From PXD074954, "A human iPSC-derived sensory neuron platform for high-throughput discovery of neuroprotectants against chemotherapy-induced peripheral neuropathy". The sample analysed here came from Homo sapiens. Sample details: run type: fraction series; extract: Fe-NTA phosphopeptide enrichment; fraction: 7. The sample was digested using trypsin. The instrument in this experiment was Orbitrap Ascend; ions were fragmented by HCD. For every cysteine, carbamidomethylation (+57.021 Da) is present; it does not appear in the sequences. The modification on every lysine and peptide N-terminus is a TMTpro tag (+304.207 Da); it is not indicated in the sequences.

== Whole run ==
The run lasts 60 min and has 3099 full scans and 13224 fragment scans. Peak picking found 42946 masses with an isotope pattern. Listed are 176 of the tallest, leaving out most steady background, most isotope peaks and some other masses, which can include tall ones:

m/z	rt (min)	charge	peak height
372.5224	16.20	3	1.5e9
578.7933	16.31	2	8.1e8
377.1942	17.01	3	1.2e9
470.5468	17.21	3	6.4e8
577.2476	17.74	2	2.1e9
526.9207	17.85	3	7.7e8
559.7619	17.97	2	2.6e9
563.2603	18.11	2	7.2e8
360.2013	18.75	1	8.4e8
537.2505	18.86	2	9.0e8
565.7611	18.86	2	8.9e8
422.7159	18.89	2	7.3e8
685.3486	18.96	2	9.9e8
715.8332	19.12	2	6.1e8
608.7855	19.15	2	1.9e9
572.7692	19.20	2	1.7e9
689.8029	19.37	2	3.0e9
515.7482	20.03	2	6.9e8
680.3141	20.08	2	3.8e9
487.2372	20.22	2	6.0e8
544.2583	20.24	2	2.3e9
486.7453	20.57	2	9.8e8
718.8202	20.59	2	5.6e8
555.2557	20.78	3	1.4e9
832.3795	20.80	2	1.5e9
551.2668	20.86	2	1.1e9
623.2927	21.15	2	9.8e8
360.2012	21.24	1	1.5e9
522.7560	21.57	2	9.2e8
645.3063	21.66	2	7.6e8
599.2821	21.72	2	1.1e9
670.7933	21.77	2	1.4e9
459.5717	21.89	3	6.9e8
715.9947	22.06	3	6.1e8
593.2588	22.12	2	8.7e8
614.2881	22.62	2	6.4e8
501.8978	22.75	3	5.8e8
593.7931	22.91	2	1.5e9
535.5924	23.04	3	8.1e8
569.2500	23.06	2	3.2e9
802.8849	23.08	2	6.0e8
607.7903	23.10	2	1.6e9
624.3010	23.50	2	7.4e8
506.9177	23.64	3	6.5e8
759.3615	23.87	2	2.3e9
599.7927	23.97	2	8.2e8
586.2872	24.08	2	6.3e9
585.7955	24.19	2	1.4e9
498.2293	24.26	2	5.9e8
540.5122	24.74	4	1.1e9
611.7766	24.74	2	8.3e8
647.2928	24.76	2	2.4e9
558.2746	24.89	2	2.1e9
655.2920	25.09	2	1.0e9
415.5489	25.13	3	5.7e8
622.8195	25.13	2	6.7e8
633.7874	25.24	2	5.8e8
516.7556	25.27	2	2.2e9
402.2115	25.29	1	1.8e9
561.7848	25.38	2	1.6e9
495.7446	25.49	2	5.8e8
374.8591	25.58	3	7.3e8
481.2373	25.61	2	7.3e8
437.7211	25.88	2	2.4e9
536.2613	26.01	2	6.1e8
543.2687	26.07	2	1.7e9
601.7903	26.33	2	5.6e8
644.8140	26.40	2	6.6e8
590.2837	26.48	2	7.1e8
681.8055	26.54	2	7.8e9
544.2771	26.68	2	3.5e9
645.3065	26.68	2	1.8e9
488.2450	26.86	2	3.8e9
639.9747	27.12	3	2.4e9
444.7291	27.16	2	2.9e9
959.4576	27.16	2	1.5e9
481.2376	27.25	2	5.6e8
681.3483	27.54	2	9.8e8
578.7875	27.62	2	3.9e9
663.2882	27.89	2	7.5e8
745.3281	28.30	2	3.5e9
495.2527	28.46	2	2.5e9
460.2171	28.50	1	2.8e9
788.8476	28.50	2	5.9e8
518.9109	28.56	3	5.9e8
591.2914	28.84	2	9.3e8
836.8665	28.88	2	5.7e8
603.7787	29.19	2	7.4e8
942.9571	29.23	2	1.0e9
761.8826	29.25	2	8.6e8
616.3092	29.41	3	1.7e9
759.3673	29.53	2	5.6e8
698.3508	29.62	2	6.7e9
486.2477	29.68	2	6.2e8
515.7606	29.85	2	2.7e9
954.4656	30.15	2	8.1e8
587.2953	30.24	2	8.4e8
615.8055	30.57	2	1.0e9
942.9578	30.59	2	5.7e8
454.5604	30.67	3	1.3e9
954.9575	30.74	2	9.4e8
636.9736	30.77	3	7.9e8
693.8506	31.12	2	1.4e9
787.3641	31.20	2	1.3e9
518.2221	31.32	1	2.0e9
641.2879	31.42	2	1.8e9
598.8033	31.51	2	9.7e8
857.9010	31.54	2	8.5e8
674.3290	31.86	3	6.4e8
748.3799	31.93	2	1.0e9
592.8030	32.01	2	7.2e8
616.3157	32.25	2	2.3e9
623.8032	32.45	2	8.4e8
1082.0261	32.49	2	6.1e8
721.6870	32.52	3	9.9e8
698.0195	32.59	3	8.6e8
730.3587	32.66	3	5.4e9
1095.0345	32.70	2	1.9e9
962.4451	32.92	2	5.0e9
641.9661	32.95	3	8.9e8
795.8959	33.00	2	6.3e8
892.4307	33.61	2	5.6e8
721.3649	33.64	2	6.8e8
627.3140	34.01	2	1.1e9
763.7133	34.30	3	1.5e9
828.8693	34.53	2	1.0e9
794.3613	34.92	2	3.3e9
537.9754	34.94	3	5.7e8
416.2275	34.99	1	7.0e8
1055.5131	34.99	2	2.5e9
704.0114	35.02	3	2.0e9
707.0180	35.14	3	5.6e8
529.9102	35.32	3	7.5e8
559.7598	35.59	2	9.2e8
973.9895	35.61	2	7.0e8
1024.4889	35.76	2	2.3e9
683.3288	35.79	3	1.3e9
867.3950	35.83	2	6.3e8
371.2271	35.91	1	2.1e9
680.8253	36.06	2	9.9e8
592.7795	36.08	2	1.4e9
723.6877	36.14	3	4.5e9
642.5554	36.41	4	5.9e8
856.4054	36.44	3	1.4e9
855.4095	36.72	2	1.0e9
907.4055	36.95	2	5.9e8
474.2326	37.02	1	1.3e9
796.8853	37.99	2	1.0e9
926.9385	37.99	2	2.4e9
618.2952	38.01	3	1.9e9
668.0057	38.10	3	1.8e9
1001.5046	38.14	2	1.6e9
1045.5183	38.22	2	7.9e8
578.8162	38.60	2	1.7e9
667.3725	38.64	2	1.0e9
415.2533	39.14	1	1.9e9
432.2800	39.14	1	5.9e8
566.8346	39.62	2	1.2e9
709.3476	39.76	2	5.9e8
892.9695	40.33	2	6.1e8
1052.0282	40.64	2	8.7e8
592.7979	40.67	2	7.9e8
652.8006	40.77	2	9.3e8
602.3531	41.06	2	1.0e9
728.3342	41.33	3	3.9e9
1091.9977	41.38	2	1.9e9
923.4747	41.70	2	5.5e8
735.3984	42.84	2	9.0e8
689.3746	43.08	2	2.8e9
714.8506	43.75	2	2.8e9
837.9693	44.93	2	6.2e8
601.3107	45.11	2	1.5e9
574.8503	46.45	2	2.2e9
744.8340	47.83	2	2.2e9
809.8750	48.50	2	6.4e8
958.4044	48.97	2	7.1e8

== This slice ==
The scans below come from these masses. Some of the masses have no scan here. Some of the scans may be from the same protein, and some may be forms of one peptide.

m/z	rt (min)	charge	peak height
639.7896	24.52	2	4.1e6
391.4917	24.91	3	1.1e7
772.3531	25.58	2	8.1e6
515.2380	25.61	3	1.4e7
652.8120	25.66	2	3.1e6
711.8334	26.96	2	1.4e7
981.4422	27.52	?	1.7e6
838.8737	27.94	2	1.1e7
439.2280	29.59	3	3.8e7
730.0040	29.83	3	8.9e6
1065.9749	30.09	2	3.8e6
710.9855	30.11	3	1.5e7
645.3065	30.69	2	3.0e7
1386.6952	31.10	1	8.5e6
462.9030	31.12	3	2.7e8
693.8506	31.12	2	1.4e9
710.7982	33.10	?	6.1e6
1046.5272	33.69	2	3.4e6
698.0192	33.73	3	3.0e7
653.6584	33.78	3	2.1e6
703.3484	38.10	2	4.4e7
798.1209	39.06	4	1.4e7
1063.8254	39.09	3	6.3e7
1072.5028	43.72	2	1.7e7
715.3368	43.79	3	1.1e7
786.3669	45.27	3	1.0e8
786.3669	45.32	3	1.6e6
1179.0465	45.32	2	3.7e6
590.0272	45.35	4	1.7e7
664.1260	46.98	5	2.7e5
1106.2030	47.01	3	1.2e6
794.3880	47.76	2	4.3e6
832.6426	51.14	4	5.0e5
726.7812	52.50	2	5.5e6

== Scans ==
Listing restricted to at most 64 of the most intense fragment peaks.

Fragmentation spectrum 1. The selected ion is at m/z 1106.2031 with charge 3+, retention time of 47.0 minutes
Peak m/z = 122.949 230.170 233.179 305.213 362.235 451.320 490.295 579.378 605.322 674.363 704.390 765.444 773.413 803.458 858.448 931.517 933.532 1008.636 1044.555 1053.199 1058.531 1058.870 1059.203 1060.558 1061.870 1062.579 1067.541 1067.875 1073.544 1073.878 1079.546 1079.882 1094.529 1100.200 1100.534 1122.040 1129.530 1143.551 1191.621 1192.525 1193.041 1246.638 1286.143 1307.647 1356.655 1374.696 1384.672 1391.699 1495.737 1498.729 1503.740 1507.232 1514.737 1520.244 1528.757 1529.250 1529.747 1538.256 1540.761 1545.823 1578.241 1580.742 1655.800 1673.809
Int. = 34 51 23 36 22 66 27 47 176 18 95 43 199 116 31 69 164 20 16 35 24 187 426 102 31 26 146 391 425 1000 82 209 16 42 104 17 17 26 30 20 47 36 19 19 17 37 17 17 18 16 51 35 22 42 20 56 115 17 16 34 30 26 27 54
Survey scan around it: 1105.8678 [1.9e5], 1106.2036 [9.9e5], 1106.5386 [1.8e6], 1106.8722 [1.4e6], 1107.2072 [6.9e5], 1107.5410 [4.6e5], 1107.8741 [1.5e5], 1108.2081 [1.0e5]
What it could be: {"GQDVVQEWQETS(+79.97)PTREEPAGEQK": "high, 90%", "GQDVVQEWQET(+79.97)SPTREEPAGEQK": "very low, 5%"}
Protein: Microtubule-associated protein 1A (MAP1A, P78559)
Annotated peaks (top candidate): 1073.878: p-H3PO4+++ iso1, 1073.544: p-H3PO4+++, 773.413: y11++, 605.322: b3, 933.532: y6, 803.458: b5, 1100.534: p-NH3+++, 1060.558: b7, 704.390: b4, 931.517: b6, 451.320: y1, 1673.809: b12-H3PO4, 1503.740: b10, 579.378: y2, 765.444: y4, 1100.200: p-H2O+++, 1374.696: b9, 1246.638: b8, 305.213: intact tag, 1545.823: y11, 858.448: y13-H3PO4++, 1191.621: y8, 490.295: b2, 1062.579: y7, 1143.551: b17-H3PO4++, 362.235: b1, 1307.647: y20-H3PO4++, 674.363: y9++, 1356.655: y20++, 1044.555: y7-H2O

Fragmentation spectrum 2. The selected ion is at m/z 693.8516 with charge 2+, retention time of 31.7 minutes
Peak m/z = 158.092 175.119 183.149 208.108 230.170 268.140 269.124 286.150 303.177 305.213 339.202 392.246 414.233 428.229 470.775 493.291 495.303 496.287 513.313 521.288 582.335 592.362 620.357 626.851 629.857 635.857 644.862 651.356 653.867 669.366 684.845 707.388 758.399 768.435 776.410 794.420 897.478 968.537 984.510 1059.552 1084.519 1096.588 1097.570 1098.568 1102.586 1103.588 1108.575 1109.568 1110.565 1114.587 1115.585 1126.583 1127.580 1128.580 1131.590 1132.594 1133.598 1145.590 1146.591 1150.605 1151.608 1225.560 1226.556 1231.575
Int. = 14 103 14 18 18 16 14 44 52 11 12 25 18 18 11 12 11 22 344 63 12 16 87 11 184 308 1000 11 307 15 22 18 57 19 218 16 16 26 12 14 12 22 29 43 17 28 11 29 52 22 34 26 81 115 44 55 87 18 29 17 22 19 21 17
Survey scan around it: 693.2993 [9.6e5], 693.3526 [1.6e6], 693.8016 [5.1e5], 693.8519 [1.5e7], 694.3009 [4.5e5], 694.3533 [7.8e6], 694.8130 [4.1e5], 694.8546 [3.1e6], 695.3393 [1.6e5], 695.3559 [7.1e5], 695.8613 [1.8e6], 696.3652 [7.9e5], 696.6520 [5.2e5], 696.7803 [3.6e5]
What it could be: {"SEVSS(+79.97)PIQR": "very high, 99%"}
Protein: Pleckstrin homology domain-containing family A member 5 (PLEKHA5, Q9HAU0)
Annotated peaks: 644.862: p-H3PO4++, 513.313: y4, 776.410: b5-H3PO4, 175.119: y1, 620.357: b3, 521.288: b2, 303.177: y2, 286.150: y2-NH3, 392.246: b1, 496.287: y4-NH3, 684.845: p-H2O++, 768.435: y7-H3PO4, 707.388: b4, 592.362: a3, 897.478: y8-H3PO4, 669.366: y6-H3PO4, 158.092: y1-NH3, 339.202: int PIQ, 1084.519: b7, 582.335: y5-H3PO4, 493.291: a2, 495.303: y4-H2O, 305.213: intact tag

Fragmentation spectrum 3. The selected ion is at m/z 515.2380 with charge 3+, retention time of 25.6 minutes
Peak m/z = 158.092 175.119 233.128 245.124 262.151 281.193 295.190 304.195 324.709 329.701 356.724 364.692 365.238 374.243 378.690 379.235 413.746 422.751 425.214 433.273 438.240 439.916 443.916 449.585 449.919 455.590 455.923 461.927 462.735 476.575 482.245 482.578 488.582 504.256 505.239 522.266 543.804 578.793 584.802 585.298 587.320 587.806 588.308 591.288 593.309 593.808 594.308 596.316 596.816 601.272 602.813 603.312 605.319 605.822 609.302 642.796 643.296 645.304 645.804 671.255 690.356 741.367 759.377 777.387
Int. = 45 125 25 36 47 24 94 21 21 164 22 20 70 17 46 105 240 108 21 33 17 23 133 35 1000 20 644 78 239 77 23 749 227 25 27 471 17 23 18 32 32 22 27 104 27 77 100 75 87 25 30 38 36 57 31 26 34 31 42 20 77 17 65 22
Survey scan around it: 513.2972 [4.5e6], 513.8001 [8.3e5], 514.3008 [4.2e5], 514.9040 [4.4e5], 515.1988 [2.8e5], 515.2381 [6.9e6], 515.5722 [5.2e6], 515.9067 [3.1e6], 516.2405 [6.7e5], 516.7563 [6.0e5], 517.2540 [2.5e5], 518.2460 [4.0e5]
What it could be: {"QRS(+79.97)VS(+79.97)PYSR": "very high, 99%"}
Protein: Cyclin-dependent kinase 12 (CDK12, Q9NYV4)
Annotated peaks: 482.578: p-H3PO4+++, 522.266: y4, 462.735: b5-H3PO4++, 329.701: b3-H3PO4++, 175.119: y1, 379.235: b4-H3PO4++, 591.288: y5-H3PO4, 295.190: b2++, 690.356: y6-H3PO4, 262.151: y2, 378.690: b3++, 158.092: y1-NH3, 245.124: y2-NH3, 433.273: b1, 505.239: y4-NH3, 504.256: y4-H2O, 425.214: y3, 671.255: y5-H2O

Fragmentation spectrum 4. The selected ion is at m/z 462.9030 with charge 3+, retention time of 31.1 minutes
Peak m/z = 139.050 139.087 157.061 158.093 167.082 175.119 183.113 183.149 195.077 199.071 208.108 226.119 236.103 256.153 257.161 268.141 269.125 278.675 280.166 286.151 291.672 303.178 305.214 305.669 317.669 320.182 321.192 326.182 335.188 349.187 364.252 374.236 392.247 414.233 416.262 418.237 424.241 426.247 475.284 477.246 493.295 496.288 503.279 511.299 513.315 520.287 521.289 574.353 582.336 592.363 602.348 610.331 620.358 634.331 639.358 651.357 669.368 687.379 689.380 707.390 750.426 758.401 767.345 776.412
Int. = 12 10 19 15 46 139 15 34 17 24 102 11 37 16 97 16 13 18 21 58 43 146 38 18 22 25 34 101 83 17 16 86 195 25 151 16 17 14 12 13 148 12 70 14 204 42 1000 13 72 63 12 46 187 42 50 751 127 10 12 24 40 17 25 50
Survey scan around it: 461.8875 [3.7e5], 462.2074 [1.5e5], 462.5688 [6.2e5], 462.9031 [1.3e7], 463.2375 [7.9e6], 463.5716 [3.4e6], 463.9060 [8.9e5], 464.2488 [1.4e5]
The same neutral mass as scan 2, at another charge. The peaks in common include that scan's b1, b2, b3, b4, y1, y2 and y4.
What it could be: {"SEVSS(+79.97)PIQR": "very high, 99%"}
Protein: Pleckstrin homology domain-containing family A member 5 (PLEKHA5, Q9HAU0)
Annotated peaks: 521.289: b2, 513.315: y4, 392.247: b1, 620.358: b3, 416.262: y3, 493.295: a2, 303.178: y2, 175.119: y1, 669.368: y6-H3PO4, 257.161: y4++, 335.188: y6-H3PO4++, 582.336: y5-H3PO4, 503.279: b2-H2O, 592.363: a3, 286.151: y2-NH3, 776.412: b5-H3PO4, 291.672: y5-H3PO4++, 305.214: intact tag, 767.345: y6, 707.390: b4, 364.252: a1, 158.093: y1-NH3, 496.288: y4-NH3, 602.348: b3-H2O, 689.380: b4-H2O

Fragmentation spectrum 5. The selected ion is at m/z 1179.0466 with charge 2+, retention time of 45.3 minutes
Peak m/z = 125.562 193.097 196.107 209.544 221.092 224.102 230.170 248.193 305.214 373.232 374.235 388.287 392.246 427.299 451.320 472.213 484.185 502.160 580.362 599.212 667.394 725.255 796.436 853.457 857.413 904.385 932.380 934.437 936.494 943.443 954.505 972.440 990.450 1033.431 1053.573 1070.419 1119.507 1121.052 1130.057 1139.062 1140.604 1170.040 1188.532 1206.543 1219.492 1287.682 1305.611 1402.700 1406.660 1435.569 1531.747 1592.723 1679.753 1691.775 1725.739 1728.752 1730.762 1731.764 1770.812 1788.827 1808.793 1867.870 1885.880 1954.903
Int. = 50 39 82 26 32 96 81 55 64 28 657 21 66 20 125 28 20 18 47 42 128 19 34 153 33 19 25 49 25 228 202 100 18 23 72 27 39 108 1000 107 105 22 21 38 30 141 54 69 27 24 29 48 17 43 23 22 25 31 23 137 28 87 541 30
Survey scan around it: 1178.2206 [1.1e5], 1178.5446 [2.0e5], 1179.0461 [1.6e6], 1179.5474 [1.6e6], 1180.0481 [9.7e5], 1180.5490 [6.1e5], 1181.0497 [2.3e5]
What it could be: {"S(+79.97)PPCEDFSVTGESEK": "very high, 99%"}
Protein: Microtubule-associated protein 1A (MAP1A, P78559)
Annotated peaks: 1130.057: p-H3PO4++, 1885.880: y14, 943.443: y14++, 954.505: y6, 853.457: y5, 1287.682: y9, 1788.827: y13, 667.394: y3, 451.320: y1, 1140.604: y8, 972.440: b6-H3PO4, 1867.870: y14-H2O, 1053.573: y7, 1402.700: y10, 305.214: intact tag, 1305.611: b9-H3PO4, 934.437: y14-H2O++, 1592.723: b12-H3PO4, 580.362: y2, 1691.775: y12, 599.212: int PPCED, 1119.507: b7-H3PO4, 1206.543: b8-H3PO4, 796.436: y4, 857.413: b5-H3PO4, 1531.747: y11, 472.213: b1, 1808.793: b14-H3PO4, 1406.660: b10-H3PO4, 1070.419: b6, 936.494: y6-H2O, 1770.812: y13-H2O, 1170.040: p-H2O++, 484.185: int PPCE, 502.160: int PCED, 1679.753: b13-H3PO4

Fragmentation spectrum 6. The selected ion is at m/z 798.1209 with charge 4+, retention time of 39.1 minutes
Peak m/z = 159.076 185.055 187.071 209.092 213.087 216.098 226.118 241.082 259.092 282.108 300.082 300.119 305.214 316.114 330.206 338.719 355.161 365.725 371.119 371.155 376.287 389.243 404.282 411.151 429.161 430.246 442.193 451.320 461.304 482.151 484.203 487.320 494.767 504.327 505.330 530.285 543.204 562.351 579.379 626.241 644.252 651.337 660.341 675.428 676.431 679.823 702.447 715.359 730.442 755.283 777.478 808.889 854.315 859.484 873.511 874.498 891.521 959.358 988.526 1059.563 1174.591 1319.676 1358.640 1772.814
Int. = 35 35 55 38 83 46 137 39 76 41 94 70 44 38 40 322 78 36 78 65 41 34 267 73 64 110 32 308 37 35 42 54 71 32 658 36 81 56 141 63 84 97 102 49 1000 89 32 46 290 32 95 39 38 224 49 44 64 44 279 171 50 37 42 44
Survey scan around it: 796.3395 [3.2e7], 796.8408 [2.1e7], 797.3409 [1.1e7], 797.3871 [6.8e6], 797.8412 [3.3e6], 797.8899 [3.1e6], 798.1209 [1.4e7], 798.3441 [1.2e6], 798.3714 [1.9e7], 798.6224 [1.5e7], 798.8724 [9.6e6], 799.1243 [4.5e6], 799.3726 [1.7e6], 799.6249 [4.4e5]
What it could be: {"VTPQEEADS(+79.97)DVGEEPDSENTPQK": "very high, 99%"}
Protein: FYVE, RhoGEF and PH domain-containing protein 3 (FGD3, Q5JSP0)
Annotated peaks: 676.431: y3, 505.330: b2, 338.719: y3++, 451.320: y1, 730.442: b4, 988.526: b6, 404.282: b1, 859.484: b5, 1059.563: b7, 579.379: y2, 226.118: int PQ, 660.341: y9++, 651.337: y9-H2O++, 777.478: y4, 644.252: int PDSENT, 213.087: int PD, 543.204: int PDSEN, 355.161: int PQE, 259.092: int EE, 300.119: int PDS, 429.161: int EPDS, 891.521: y5, 562.351: y2-NH3, 187.071: int AD, 487.320: b2-H2O, 1174.591: b8, 873.511: y5-H2O, 216.098: int NT, 1772.814: b14-H3PO4, 305.214: intact tag, 874.498: y5-NH3, 1358.640: b10-H3PO4, 484.203: int PQEE, 282.108: int PDS-H2O, 376.287: a1, 330.206: y3-NH3++, 241.082: int EE-H2O, 808.889: y12-H2O++, 316.114: int EAD, 1319.676: y9, 159.076: int AD-CO, 389.243: y4++, 702.447: a4, 442.193: int ENTP

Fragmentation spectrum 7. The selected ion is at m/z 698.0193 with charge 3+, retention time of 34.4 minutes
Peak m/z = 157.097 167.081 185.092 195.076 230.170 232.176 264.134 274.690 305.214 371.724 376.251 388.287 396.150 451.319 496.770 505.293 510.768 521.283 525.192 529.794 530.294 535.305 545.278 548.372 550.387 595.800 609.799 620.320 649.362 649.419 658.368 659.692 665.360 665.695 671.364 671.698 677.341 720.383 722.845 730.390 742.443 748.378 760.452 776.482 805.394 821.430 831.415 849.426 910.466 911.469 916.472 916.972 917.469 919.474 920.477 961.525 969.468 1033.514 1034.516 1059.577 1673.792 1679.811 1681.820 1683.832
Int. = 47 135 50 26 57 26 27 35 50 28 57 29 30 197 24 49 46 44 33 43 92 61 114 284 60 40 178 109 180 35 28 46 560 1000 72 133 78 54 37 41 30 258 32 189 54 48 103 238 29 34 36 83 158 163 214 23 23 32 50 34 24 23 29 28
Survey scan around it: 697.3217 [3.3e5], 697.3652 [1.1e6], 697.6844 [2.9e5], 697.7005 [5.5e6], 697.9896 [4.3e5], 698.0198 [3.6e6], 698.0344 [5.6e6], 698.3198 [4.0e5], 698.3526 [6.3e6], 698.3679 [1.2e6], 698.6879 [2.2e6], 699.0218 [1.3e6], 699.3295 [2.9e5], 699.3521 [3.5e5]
What it could be: {"TEAREES(+79.97)EPEVK": "very high, 99%"}
Protein: Microtubule-associated protein 1A (MAP1A, P78559)
Annotated peaks: 665.695: p-H3PO4+++ iso1, 665.360: p-H3PO4+++, 451.319: y1, 776.482: y4, 609.799: b8-H3PO4++, 545.278: b7-H3PO4++, 535.305: b2, 550.387: y2, 305.214: intact tag, 510.768: b6++, 730.390: y10-H3PO4++, 722.845: b10-H3PO4++

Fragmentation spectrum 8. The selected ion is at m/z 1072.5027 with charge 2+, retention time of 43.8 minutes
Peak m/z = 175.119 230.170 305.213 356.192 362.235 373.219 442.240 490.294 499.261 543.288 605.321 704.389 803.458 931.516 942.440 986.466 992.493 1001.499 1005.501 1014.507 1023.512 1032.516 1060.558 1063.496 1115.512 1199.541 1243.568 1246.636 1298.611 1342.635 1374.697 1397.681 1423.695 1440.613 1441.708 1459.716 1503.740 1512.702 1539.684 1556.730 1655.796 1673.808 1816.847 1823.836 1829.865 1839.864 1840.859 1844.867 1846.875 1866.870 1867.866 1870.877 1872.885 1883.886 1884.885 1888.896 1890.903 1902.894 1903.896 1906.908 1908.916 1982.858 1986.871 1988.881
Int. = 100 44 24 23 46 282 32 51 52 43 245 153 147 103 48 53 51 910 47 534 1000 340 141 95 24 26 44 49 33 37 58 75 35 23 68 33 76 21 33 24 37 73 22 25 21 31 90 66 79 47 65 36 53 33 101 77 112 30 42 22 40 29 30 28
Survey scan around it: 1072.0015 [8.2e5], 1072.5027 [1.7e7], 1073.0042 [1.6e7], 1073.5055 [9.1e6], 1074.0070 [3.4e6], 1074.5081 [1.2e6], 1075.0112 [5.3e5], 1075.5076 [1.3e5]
Relative to scan 1, the neutral mass is about 1172.60 Da lighter. The peaks in common include scan 1's b3, b4, b5, b6, b7, b8, b9 and b10. Moved by the same mass: scan 1's y11 to 373.219 (y3 here).
What it could be: {"GQDVVQEWQETS(+79.97)PTR": "high, 95%"}
Protein: Microtubule-associated protein 1A (MAP1A, P78559)
Annotated peaks: 1023.512: p-H3PO4++, 373.219: y3, 605.321: b3, 704.389: b4, 803.458: b5, 1060.558: b7, 931.516: b6, 175.119: y1, 1063.496: p-H2O++, 1503.740: b10, 1673.808: b12-H3PO4, 1441.708: y12-H3PO4, 1374.697: b9, 986.466: y8-H3PO4, 490.294: b2, 1246.636: b8, 362.235: b1, 1243.568: y10-H3PO4, 543.288: y5-H3PO4, 1342.635: y11-H3PO4, 1539.684: y12, 442.240: y4-H3PO4, 305.213: intact tag, 1115.512: y9-H3PO4, 1556.730: y13-H3PO4, 1440.613: y11, 356.192: y3-NH3

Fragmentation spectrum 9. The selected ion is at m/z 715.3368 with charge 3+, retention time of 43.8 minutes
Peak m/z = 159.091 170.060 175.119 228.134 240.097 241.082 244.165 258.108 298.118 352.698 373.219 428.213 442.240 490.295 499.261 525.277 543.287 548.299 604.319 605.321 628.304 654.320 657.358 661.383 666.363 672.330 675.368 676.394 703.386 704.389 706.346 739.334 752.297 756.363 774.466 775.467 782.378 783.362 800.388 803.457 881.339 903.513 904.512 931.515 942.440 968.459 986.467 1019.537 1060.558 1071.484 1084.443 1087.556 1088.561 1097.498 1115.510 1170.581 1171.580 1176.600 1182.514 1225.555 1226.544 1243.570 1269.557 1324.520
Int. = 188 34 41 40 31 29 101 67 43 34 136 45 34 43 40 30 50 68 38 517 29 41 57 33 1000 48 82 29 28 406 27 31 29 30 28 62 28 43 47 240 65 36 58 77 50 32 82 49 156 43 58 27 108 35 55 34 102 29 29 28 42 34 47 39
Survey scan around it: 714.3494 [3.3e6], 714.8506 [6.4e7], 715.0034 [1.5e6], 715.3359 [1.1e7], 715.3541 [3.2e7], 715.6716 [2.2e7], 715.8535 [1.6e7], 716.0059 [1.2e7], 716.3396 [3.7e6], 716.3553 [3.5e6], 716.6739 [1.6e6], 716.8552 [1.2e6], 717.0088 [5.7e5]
Same neutral mass as scan 8, at another charge and at about the same time. The peaks in common include that scan's b2, b3, b4, b5, b6, b7, y1 and y3.
What it could be: {"GQDVVQEWQETS(+79.97)PTR": "high, 95%"}
Protein: Microtubule-associated protein 1A (MAP1A, P78559)
Annotated peaks: 605.321: b3, 704.389: b4, 803.457: b5, 159.091: W immonium, 1060.558: b7, 373.219: y3, 986.467: y8-H3PO4, 931.515: b6, 258.108: int QE, 881.339: y7-NH3, 775.467: a5, 1084.443: y8, 1115.510: y9-H3PO4, 543.287: y5-H3PO4, 672.330: y6-H3PO4, 800.388: y7-H3PO4, 490.295: b2, 175.119: y1, 228.134: int VQ, 1324.520: y10-NH3, 442.240: y4-H3PO4, 1243.570: y10-H3PO4, 240.097: int QE-H2O, 752.297: y6-H2O, 676.394: a4

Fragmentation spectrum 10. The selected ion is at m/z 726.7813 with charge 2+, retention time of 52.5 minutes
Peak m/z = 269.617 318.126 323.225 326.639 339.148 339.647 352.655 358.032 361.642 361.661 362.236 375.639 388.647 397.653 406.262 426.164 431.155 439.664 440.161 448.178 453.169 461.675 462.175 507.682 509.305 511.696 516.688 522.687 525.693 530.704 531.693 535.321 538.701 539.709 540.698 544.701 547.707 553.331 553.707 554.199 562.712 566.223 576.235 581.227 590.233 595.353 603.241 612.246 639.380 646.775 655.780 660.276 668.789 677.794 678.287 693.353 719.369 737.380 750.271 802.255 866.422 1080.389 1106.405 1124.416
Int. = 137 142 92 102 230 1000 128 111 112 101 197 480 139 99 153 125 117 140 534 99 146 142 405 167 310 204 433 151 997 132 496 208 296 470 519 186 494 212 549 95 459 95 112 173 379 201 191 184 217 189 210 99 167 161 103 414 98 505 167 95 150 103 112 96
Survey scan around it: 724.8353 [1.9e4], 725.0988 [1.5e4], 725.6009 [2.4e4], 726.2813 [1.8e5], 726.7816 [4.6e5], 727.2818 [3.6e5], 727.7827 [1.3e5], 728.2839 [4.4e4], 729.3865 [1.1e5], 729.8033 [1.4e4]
What it could be: unidentified

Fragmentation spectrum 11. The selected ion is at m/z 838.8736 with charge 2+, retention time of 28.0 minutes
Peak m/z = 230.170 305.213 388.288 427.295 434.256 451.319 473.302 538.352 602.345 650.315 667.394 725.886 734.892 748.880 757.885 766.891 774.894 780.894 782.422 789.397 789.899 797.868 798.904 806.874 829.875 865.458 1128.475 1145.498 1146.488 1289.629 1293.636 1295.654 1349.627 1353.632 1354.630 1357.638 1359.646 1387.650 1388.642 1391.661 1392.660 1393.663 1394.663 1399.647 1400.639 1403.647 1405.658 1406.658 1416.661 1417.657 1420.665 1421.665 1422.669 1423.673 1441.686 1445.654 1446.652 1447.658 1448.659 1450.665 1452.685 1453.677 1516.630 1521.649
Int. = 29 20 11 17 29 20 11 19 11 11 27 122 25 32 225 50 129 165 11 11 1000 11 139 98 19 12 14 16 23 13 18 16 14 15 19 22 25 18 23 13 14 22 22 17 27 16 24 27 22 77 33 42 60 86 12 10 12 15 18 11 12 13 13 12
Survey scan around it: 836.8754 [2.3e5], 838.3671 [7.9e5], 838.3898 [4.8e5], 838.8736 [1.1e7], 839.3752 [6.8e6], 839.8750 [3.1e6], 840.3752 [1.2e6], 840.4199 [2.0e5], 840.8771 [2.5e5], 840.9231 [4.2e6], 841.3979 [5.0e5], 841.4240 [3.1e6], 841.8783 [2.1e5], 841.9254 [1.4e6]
What it could be: {"EM(+15.99)S(+79.97)M(+15.99)DESK": "very high, 99%"}
Protein: Leiomodin-1 (LMOD1, P29536)
Annotated peaks: 806.874: p-CH4SO++, 434.256: b1, 667.394: y3, 305.213: intact tag, 451.319: y1, 538.352: y2, 829.875: p-H2O++, 865.458: y5-CH4SO, 782.422: y4, 650.315: b3-H3PO4

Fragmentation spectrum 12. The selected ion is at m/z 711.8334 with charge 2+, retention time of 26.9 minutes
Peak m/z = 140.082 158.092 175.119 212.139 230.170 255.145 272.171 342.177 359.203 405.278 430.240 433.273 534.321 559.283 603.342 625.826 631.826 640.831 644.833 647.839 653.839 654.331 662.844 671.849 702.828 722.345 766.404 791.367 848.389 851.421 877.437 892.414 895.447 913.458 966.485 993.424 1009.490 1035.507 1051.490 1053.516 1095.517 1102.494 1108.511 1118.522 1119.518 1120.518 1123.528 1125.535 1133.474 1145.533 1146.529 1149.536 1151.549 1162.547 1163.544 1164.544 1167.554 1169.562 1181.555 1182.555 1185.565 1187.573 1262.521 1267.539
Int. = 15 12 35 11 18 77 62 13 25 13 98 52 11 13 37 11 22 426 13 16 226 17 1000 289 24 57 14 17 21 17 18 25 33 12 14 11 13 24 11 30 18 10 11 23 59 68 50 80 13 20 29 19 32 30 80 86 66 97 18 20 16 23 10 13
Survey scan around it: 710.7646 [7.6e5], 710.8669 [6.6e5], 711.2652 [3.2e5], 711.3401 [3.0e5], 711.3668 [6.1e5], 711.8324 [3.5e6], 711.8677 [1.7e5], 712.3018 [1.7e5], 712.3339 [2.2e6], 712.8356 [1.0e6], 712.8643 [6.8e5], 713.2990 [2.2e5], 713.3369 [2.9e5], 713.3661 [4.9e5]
What it could be: {"QTS(+79.97)YEASPR": "very high, 98%"}
Protein: E3 ubiquitin-protein ligase RNF169 (RNF169, Q8NCN4)
Annotated peaks: 662.844: p-H3PO4++, 430.240: y4, 255.145: y2-NH3, 272.171: y2, 722.345: y6, 433.273: b1, 603.342: b3-H3PO4, 175.119: y1, 895.447: b5-H3PO4, 1053.516: b7-H3PO4, 359.203: y3, 892.414: y8-H3PO4, 702.828: p-H2O++, 791.367: y7-H3PO4, 966.485: b6-H3PO4, 766.404: b4-H3PO4, 342.177: y3-NH3, 559.283: y5, 405.278: a1, 1133.474: b7-H2O, 158.092: y1-NH3, 993.424: b5, 534.321: b2

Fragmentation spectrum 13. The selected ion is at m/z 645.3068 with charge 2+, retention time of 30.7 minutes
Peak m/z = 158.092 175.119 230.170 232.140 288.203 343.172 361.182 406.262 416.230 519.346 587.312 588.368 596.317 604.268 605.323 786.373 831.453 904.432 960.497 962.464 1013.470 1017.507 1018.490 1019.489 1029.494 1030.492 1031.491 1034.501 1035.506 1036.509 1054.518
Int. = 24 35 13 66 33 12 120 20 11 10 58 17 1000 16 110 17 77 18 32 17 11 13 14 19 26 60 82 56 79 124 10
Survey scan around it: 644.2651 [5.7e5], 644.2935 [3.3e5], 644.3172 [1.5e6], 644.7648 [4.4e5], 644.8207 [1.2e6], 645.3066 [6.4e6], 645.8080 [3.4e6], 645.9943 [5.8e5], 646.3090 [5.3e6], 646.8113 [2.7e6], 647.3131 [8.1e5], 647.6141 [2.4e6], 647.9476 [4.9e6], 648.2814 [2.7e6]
What it could be: {"TLS(+79.97)QDEGR": "very high, 99%"}
Protein: Pleckstrin homology domain-containing family A member 5 (PLEKHA5, Q9HAU0)
Annotated peaks: 596.317: p-H3PO4++, 361.182: y3, 831.453: b5-H3PO4, 232.140: y2, 175.119: y1, 960.497: b6-H3PO4, 158.092: y1-NH3, 406.262: b1, 786.373: y7-H3PO4, 588.368: b3-H3PO4, 604.268: y5, 1017.507: b7-H3PO4, 343.172: y3-H2O, 519.346: b2

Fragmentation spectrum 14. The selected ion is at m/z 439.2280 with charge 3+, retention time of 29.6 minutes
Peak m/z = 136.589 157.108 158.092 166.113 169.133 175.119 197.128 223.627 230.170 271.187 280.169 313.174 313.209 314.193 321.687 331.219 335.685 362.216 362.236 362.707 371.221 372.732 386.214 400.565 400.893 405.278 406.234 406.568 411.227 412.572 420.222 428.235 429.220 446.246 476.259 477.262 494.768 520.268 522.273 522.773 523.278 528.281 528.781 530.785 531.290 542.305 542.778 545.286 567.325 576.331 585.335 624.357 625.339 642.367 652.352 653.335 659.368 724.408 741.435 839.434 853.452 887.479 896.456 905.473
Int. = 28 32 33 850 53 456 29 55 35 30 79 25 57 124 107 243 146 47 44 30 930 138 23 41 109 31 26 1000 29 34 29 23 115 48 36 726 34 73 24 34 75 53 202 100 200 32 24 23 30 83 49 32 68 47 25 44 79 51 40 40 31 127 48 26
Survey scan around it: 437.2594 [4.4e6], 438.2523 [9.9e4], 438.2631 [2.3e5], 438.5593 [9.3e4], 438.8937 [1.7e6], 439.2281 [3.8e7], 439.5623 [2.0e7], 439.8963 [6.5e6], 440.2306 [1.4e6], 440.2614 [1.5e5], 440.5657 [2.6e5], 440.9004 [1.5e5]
What it could be: {"GDVT(+79.97)IDRR": "very high, 99%"}
Protein: Pleckstrin homology domain-containing family A member 5 (PLEKHA5, Q9HAU0)
Annotated peaks: 406.568: p-H3PO4+++, 371.221: y6-H3PO4++, 166.113: y2++, 477.262: b2, 175.119: y1, 331.219: y2, 887.479: b6-H3PO4, 314.193: y2-NH3, 429.220: y3-NH3, 321.687: y5-H3PO4++, 576.331: b3, 280.169: y4++, 659.368: b4-H3PO4, 313.209: y2-H2O, 223.627: y3++, 446.246: y3, 642.367: y5-H3PO4, 362.236: b1, 741.435: y6-H3PO4, 158.092: y1-NH3, 542.305: y4-NH3, 157.108: y1-H2O, 428.235: y3-H2O

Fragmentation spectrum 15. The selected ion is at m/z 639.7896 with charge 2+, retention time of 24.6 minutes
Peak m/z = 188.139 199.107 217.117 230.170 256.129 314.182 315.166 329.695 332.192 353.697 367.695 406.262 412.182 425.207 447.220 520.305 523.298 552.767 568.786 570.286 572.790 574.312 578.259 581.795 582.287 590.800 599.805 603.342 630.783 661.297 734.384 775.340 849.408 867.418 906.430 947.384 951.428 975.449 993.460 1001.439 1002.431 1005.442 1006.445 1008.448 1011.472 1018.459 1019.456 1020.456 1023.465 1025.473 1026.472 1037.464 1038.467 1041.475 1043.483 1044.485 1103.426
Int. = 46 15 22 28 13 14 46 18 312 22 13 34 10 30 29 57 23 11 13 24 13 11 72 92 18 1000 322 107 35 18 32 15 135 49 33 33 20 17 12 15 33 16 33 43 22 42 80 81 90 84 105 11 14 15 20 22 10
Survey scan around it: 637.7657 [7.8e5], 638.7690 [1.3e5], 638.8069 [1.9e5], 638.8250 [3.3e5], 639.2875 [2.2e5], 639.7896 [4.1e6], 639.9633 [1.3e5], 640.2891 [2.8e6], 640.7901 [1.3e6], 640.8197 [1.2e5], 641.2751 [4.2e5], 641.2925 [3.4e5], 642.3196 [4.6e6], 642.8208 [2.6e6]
What it could be: no confident match

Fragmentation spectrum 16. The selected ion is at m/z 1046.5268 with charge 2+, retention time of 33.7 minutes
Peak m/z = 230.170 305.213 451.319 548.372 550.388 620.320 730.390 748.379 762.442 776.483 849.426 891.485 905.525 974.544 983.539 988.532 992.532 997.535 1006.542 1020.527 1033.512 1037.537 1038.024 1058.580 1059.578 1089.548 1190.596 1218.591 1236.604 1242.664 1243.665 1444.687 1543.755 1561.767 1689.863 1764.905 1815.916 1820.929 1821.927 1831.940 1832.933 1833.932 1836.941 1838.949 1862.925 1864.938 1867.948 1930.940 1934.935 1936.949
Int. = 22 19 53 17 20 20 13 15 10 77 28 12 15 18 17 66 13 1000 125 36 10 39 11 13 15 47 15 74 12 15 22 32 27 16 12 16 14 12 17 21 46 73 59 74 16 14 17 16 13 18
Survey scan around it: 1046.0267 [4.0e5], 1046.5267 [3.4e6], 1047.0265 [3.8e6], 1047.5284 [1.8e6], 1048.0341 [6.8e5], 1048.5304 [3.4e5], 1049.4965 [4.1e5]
Same neutral mass as scan 7, at another charge. Recurring here: scan 7's y1, y2 and y4.
What it could be: {"TEAREES(+79.97)EPEVK": "very high, 99%"}
Protein: Microtubule-associated protein 1A (MAP1A, P78559)
Annotated peaks: 997.535: p-H3PO4++, 776.483: y4, 1218.591: b8-H3PO4, 451.319: y1, 1089.548: b7-H3PO4, 1020.527: b6, 1444.687: b10-H3PO4, 1543.755: b11-H3PO4, 550.388: y2, 305.213: intact tag, 974.544: y6-H3PO4, 905.525: y5, 730.390: y10-H3PO4++, 992.532: a6, 891.485: b5, 762.442: b4

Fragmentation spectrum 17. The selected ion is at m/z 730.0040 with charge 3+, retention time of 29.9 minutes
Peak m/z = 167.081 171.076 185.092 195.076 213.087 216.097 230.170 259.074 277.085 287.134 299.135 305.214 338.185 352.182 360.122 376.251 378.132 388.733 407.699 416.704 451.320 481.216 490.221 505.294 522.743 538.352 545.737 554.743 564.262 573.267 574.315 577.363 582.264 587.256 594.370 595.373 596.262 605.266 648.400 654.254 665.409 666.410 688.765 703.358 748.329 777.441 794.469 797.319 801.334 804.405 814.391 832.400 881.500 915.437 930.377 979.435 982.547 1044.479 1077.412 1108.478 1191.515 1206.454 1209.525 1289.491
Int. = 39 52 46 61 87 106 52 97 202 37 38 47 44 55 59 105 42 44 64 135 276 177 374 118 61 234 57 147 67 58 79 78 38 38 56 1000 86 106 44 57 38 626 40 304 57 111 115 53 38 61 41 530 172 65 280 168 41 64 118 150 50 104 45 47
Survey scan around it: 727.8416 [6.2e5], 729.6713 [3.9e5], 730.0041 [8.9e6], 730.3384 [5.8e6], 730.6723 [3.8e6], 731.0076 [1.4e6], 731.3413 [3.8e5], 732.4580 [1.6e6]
What it could be: {"AES(+79.97)EEM(+15.99)ETSQAGSK": "very high, 99%"}
Protein: Heat shock 70 kDa protein 4 (HSPA4, P34932)
Annotated peaks: 595.373: y3, 666.410: y4, 832.400: b5-H3PO4, 703.358: b4-H3PO4, 930.377: b5, 451.320: y1, 538.352: y2, 277.085: int EM(+15.99), 881.500: y6, 979.435: b6-H3PO4, 1108.478: b7-H3PO4, 505.294: b2, 1077.412: b6, 794.469: y5, 777.441: y5-NH3, 216.097: int SQ, 376.251: b1, 1206.454: b7, 259.074: int EM(+15.99)-H2O, 574.315: b3-H3PO4, 577.363: y3-H2O, 360.122: int M(+15.99)ET-H2O, 305.214: intact tag, 1289.491: b8-H2O, 1209.525: b8-H3PO4, 388.733: y5-H2O++, 648.400: y4-H2O, 378.132: int M(+15.99)ET, 982.547: y7, 801.334: b4, 287.134: int SQA

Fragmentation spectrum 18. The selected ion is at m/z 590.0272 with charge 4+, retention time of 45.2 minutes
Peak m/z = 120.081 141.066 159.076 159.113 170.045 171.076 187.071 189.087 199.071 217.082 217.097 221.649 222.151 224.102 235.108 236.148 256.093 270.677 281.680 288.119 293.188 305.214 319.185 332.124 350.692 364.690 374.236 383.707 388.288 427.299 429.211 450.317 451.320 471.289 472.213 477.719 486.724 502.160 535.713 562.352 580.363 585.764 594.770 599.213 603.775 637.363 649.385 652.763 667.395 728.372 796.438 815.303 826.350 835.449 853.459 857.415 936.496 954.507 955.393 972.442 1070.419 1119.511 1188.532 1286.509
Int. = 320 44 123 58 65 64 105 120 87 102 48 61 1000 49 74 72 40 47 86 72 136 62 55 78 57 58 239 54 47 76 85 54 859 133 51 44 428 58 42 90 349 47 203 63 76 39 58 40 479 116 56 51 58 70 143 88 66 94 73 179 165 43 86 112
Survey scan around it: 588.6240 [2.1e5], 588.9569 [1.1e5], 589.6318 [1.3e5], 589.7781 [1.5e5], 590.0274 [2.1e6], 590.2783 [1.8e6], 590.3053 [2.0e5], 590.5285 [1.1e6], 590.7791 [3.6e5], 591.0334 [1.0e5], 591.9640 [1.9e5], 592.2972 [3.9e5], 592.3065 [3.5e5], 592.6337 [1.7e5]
Same neutral mass as scan 5, in a different charge state and at about the same time. The peaks in common include scan 5's b1, b6, y1, y2, y3, y4, y5 and y6.
What it could be: {"S(+79.97)PPCEDFSVTGESEK": "very high, 99%"}
Protein: Microtubule-associated protein 1A (MAP1A, P78559)
Annotated peaks: 451.320: y1, 667.395: y3, 580.363: y2, 120.081: F immonium, 972.442: b6-H3PO4, 1070.419: b6, 853.459: y5, 471.289: b2-H3PO4, 159.076: int TG, 189.087: int ES-CO, 728.372: b4-H3PO4, 1286.509: b8-H2O, 187.071: int GE, 217.082: int ES, 954.507: y6, 562.352: y2-H2O, 857.415: b5-H3PO4, 199.071: int ES-H2O, 281.680: y2-H2O++, 235.108: int FS, 955.393: b5, 288.119: int TGE, 835.449: y5-H2O, 936.496: y6-H2O, 599.213: int PPCED, 305.214: intact tag, 502.160: int PCED, 649.385: y3-H2O, 826.350: b4, 796.438: y4, 472.213: b1, 217.097: int FS-H2O, 141.066: int TG-H2O, 1119.511: b7-H3PO4

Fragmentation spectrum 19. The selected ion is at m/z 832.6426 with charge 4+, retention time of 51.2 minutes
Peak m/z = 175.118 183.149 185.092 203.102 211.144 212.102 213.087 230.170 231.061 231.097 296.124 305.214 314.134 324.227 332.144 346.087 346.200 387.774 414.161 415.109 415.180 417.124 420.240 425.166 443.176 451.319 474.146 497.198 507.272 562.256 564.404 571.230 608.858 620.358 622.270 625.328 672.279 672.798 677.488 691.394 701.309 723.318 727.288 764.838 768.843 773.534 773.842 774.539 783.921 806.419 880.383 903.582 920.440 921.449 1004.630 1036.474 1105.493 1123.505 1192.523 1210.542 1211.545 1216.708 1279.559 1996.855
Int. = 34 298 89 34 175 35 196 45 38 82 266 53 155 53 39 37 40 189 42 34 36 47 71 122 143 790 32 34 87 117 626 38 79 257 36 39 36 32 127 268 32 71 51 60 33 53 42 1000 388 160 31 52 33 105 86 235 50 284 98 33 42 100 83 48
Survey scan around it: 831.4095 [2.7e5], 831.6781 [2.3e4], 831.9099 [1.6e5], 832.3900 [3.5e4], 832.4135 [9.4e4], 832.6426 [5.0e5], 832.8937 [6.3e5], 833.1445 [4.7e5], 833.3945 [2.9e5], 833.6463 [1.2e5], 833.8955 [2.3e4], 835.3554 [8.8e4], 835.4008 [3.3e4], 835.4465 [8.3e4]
What it could be: {"DSLADDDSSS(+79.97)TTTETSNPDTEPLLK": "very low, 35%", "DSLADDDSSSTTTETS(+79.97)NPDTEPLLK": "very low, 15%", "DSLADDDSSSTT(+79.97)TETSNPDTEPLLK": "very low, 10%", "DSLADDDSSST(+79.97)TTETSNPDTEPLLK": "very low, 10%"}
Protein: Transmembrane protein 131 (TMEM131, Q92545), if the peptide is right
Annotated peaks (top candidate): 774.539: y4, 451.319: y1, 564.404: y2, 183.149: int PL-CO, 1123.505: b8, 691.394: b4, 296.124: int PDT-H2O, 620.358: b3, 1036.474: b7, 213.087: int PD, 387.774: y4++, 211.144: int PL, 806.419: b5, 314.134: int PDT, 443.176: int PDTE, 677.488: y3, 921.449: b6, 1216.708: y8, 1192.523: b9-H2O, 185.092: int PD-CO, 507.272: b2, 1004.630: y6, 1279.559: b10-H3PO4, 231.097: int TE, 608.858: y8++, 420.240: b1, 305.214: intact tag, 324.227: int PLL, 903.582: y5, 1105.493: b8-H2O, 417.124: int ADDD, 1211.545: b9 iso1, 414.161: int SNPD, 332.144: int TTE, 231.061: int DD, 346.087: int DDD, 415.180: int LADD, 212.102: int NP, 203.102: int TT, 1210.542: b9

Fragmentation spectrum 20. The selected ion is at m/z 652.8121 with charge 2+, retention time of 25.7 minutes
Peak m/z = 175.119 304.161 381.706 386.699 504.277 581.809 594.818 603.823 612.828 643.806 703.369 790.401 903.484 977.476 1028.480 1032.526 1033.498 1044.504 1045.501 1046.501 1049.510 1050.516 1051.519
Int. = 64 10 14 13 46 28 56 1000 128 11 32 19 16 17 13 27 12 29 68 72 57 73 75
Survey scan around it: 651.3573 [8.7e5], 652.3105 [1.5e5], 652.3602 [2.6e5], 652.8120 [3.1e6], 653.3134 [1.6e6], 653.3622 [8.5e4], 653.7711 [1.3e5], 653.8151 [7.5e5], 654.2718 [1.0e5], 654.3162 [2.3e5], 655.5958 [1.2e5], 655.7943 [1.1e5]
What it could be: {"GGGS(+79.97)GTSLER": "low, 55%", "GGGSGT(+79.97)SLER": "very low, 35%"}
Protein: E3 ubiquitin-protein ligase RNF169 (RNF169, Q8NCN4)
Annotated peaks (top candidate): 603.823: p-H3PO4++, 175.119: y1, 504.277: y4, 703.369: b6-H3PO4, 1032.526: b9-H3PO4, 790.401: b7-H3PO4, 903.484: b8-H3PO4, 643.806: p-H2O++, 304.161: y2

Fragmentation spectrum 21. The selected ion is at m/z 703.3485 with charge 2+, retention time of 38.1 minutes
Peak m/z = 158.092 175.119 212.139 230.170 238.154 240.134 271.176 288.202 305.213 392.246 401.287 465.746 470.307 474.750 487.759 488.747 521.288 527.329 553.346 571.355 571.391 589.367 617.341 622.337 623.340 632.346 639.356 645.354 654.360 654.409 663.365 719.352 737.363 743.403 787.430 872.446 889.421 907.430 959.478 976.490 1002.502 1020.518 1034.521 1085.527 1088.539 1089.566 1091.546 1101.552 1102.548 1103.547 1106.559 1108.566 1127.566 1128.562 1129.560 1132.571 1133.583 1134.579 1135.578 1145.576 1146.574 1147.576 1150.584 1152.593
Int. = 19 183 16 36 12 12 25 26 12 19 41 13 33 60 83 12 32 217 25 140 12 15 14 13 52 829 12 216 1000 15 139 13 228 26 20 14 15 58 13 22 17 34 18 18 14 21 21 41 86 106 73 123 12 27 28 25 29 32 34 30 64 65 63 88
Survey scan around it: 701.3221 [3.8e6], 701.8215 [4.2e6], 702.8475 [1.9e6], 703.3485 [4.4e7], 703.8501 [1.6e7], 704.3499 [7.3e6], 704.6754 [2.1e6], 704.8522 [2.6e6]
What it could be: {"SETDTS(+79.97)LIR": "high, 95%"}
Protein: T-complex protein 1 subunit zeta (CCT6A, P40227)
Annotated peaks: 654.360: p-H3PO4++, 737.363: b4, 175.119: y1, 571.355: y5-H3PO4, 907.430: b6-H3PO4, 401.287: y3, 1020.518: b7-H3PO4, 470.307: y4-H3PO4, 521.288: b2, 288.202: y2, 271.176: y2-NH3, 787.430: y7-H3PO4, 392.246: b1, 158.092: y1-NH3, 622.337: b3, 719.352: b4-H2O, 305.213: intact tag

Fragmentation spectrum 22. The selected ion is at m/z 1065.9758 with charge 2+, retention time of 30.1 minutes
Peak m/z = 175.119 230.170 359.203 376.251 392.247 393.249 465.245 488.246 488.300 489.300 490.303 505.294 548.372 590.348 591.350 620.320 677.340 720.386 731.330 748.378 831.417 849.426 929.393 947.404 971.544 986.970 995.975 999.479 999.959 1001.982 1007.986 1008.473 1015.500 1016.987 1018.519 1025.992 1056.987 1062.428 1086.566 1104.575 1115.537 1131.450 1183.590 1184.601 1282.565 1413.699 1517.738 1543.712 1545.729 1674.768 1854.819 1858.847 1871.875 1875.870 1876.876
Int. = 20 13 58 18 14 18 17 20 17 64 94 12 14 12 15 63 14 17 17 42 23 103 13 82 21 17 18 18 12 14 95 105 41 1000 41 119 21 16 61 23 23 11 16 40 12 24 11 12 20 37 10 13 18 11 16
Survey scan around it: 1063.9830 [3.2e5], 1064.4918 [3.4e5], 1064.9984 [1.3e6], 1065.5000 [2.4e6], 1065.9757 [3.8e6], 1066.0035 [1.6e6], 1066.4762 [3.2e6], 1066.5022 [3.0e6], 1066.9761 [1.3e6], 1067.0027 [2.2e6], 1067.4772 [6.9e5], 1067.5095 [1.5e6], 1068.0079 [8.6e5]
What it could be: {"CPARLS(+79.97)DSENEEPSR": "very high, 98%"}
Protein: E3 ubiquitin-protein ligase RNF169 (RNF169, Q8NCN4)
Annotated peaks: 1016.987: p-H3PO4++, 947.404: y8, 1086.566: b7-H3PO4, 359.203: y3, 1674.768: b12-H3PO4, 971.544: b6-H3PO4, 1545.729: b11-H3PO4, 175.119: y1, 488.246: y4, 465.245: b1, 731.330: y6, 1062.428: y9, 1858.847: b14-H3PO4, 929.393: y8-H2O, 1131.450: y10-H3PO4

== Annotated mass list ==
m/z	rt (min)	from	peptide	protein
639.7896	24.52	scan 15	unknown	-
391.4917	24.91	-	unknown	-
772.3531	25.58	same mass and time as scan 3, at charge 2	QRS(+79.97)VS(+79.97)PYSR	CDK12
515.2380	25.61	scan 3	QRS(+79.97)VS(+79.97)PYSR	CDK12
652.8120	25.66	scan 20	GGGS(+79.97)GTSLER (site uncertain)	RNF169
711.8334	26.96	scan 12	QTS(+79.97)YEASPR	RNF169
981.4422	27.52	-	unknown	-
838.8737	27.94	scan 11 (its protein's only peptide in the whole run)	EM(+15.99)S(+79.97)M(+15.99)DESK	LMOD1 (rests on one peptide)
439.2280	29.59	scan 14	GDVT(+79.97)IDRR	PLEKHA5
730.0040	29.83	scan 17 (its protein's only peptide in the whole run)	AES(+79.97)EEM(+15.99)ETSQAGSK	HSPA4 (rests on one peptide)
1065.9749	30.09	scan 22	CPARLS(+79.97)DSENEEPSR	RNF169
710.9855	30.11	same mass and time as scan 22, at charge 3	CPARLS(+79.97)DSENEEPSR	RNF169
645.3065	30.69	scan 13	TLS(+79.97)QDEGR	PLEKHA5
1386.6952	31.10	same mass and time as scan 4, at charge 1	SEVSS(+79.97)PIQR	PLEKHA5
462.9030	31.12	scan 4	SEVSS(+79.97)PIQR	PLEKHA5
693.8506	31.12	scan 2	SEVSS(+79.97)PIQR	PLEKHA5
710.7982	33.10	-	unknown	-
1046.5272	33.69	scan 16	TEAREES(+79.97)EPEVK	MAP1A
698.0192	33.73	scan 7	TEAREES(+79.97)EPEVK	MAP1A
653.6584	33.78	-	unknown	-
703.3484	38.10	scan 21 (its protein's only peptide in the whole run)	SETDTS(+79.97)LIR	CCT6A (rests on one peptide)
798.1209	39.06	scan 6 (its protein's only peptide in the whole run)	VTPQEEADS(+79.97)DVGEEPDSENTPQK	FGD3 (rests on one peptide)
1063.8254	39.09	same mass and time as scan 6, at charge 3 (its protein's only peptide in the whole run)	VTPQEEADS(+79.97)DVGEEPDSENTPQK	FGD3 (rests on one peptide)
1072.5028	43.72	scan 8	GQDVVQEWQETS(+79.97)PTR	MAP1A
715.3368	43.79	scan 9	GQDVVQEWQETS(+79.97)PTR	MAP1A
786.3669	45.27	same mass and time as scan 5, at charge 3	S(+79.97)PPCEDFSVTGESEK	MAP1A
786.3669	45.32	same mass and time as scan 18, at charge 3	S(+79.97)PPCEDFSVTGESEK	MAP1A
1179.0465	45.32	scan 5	S(+79.97)PPCEDFSVTGESEK	MAP1A
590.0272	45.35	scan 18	S(+79.97)PPCEDFSVTGESEK	MAP1A
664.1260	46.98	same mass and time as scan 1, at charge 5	GQDVVQEWQETS(+79.97)PTREEPAGEQK (site uncertain)	MAP1A
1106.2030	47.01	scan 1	GQDVVQEWQETS(+79.97)PTREEPAGEQK (site uncertain)	MAP1A
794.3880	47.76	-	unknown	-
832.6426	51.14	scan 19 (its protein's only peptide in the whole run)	DSLADDDSSS(+79.97)TTTETSNPDTEPLLK (only a guess)	TMEM131, if the peptide is right (rests on one peptide)
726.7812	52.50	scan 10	unknown	-

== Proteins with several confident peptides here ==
- Scans 1, 5, 7, 8, 9, 16 and 18: 4 peptides of Microtubule-associated protein 1A (MAP1A, P78559). These scans cover residues 638-649, 909-923 and 1643-1665 of its 2803 residues.
- Scans 2, 4, 13 and 14: 3 peptides of Pleckstrin homology domain-containing family A member 5 (PLEKHA5, Q9HAU0). These scans cover residues 564-580 and 615-622 of its 1116 residues.
- Scans 12, 20 and 22: 3 peptides of E3 ubiquitin-protein ligase RNF169 (RNF169, Q8NCN4). These scans cover residues 242-256, 421-429 and 536-545 of its 708 residues.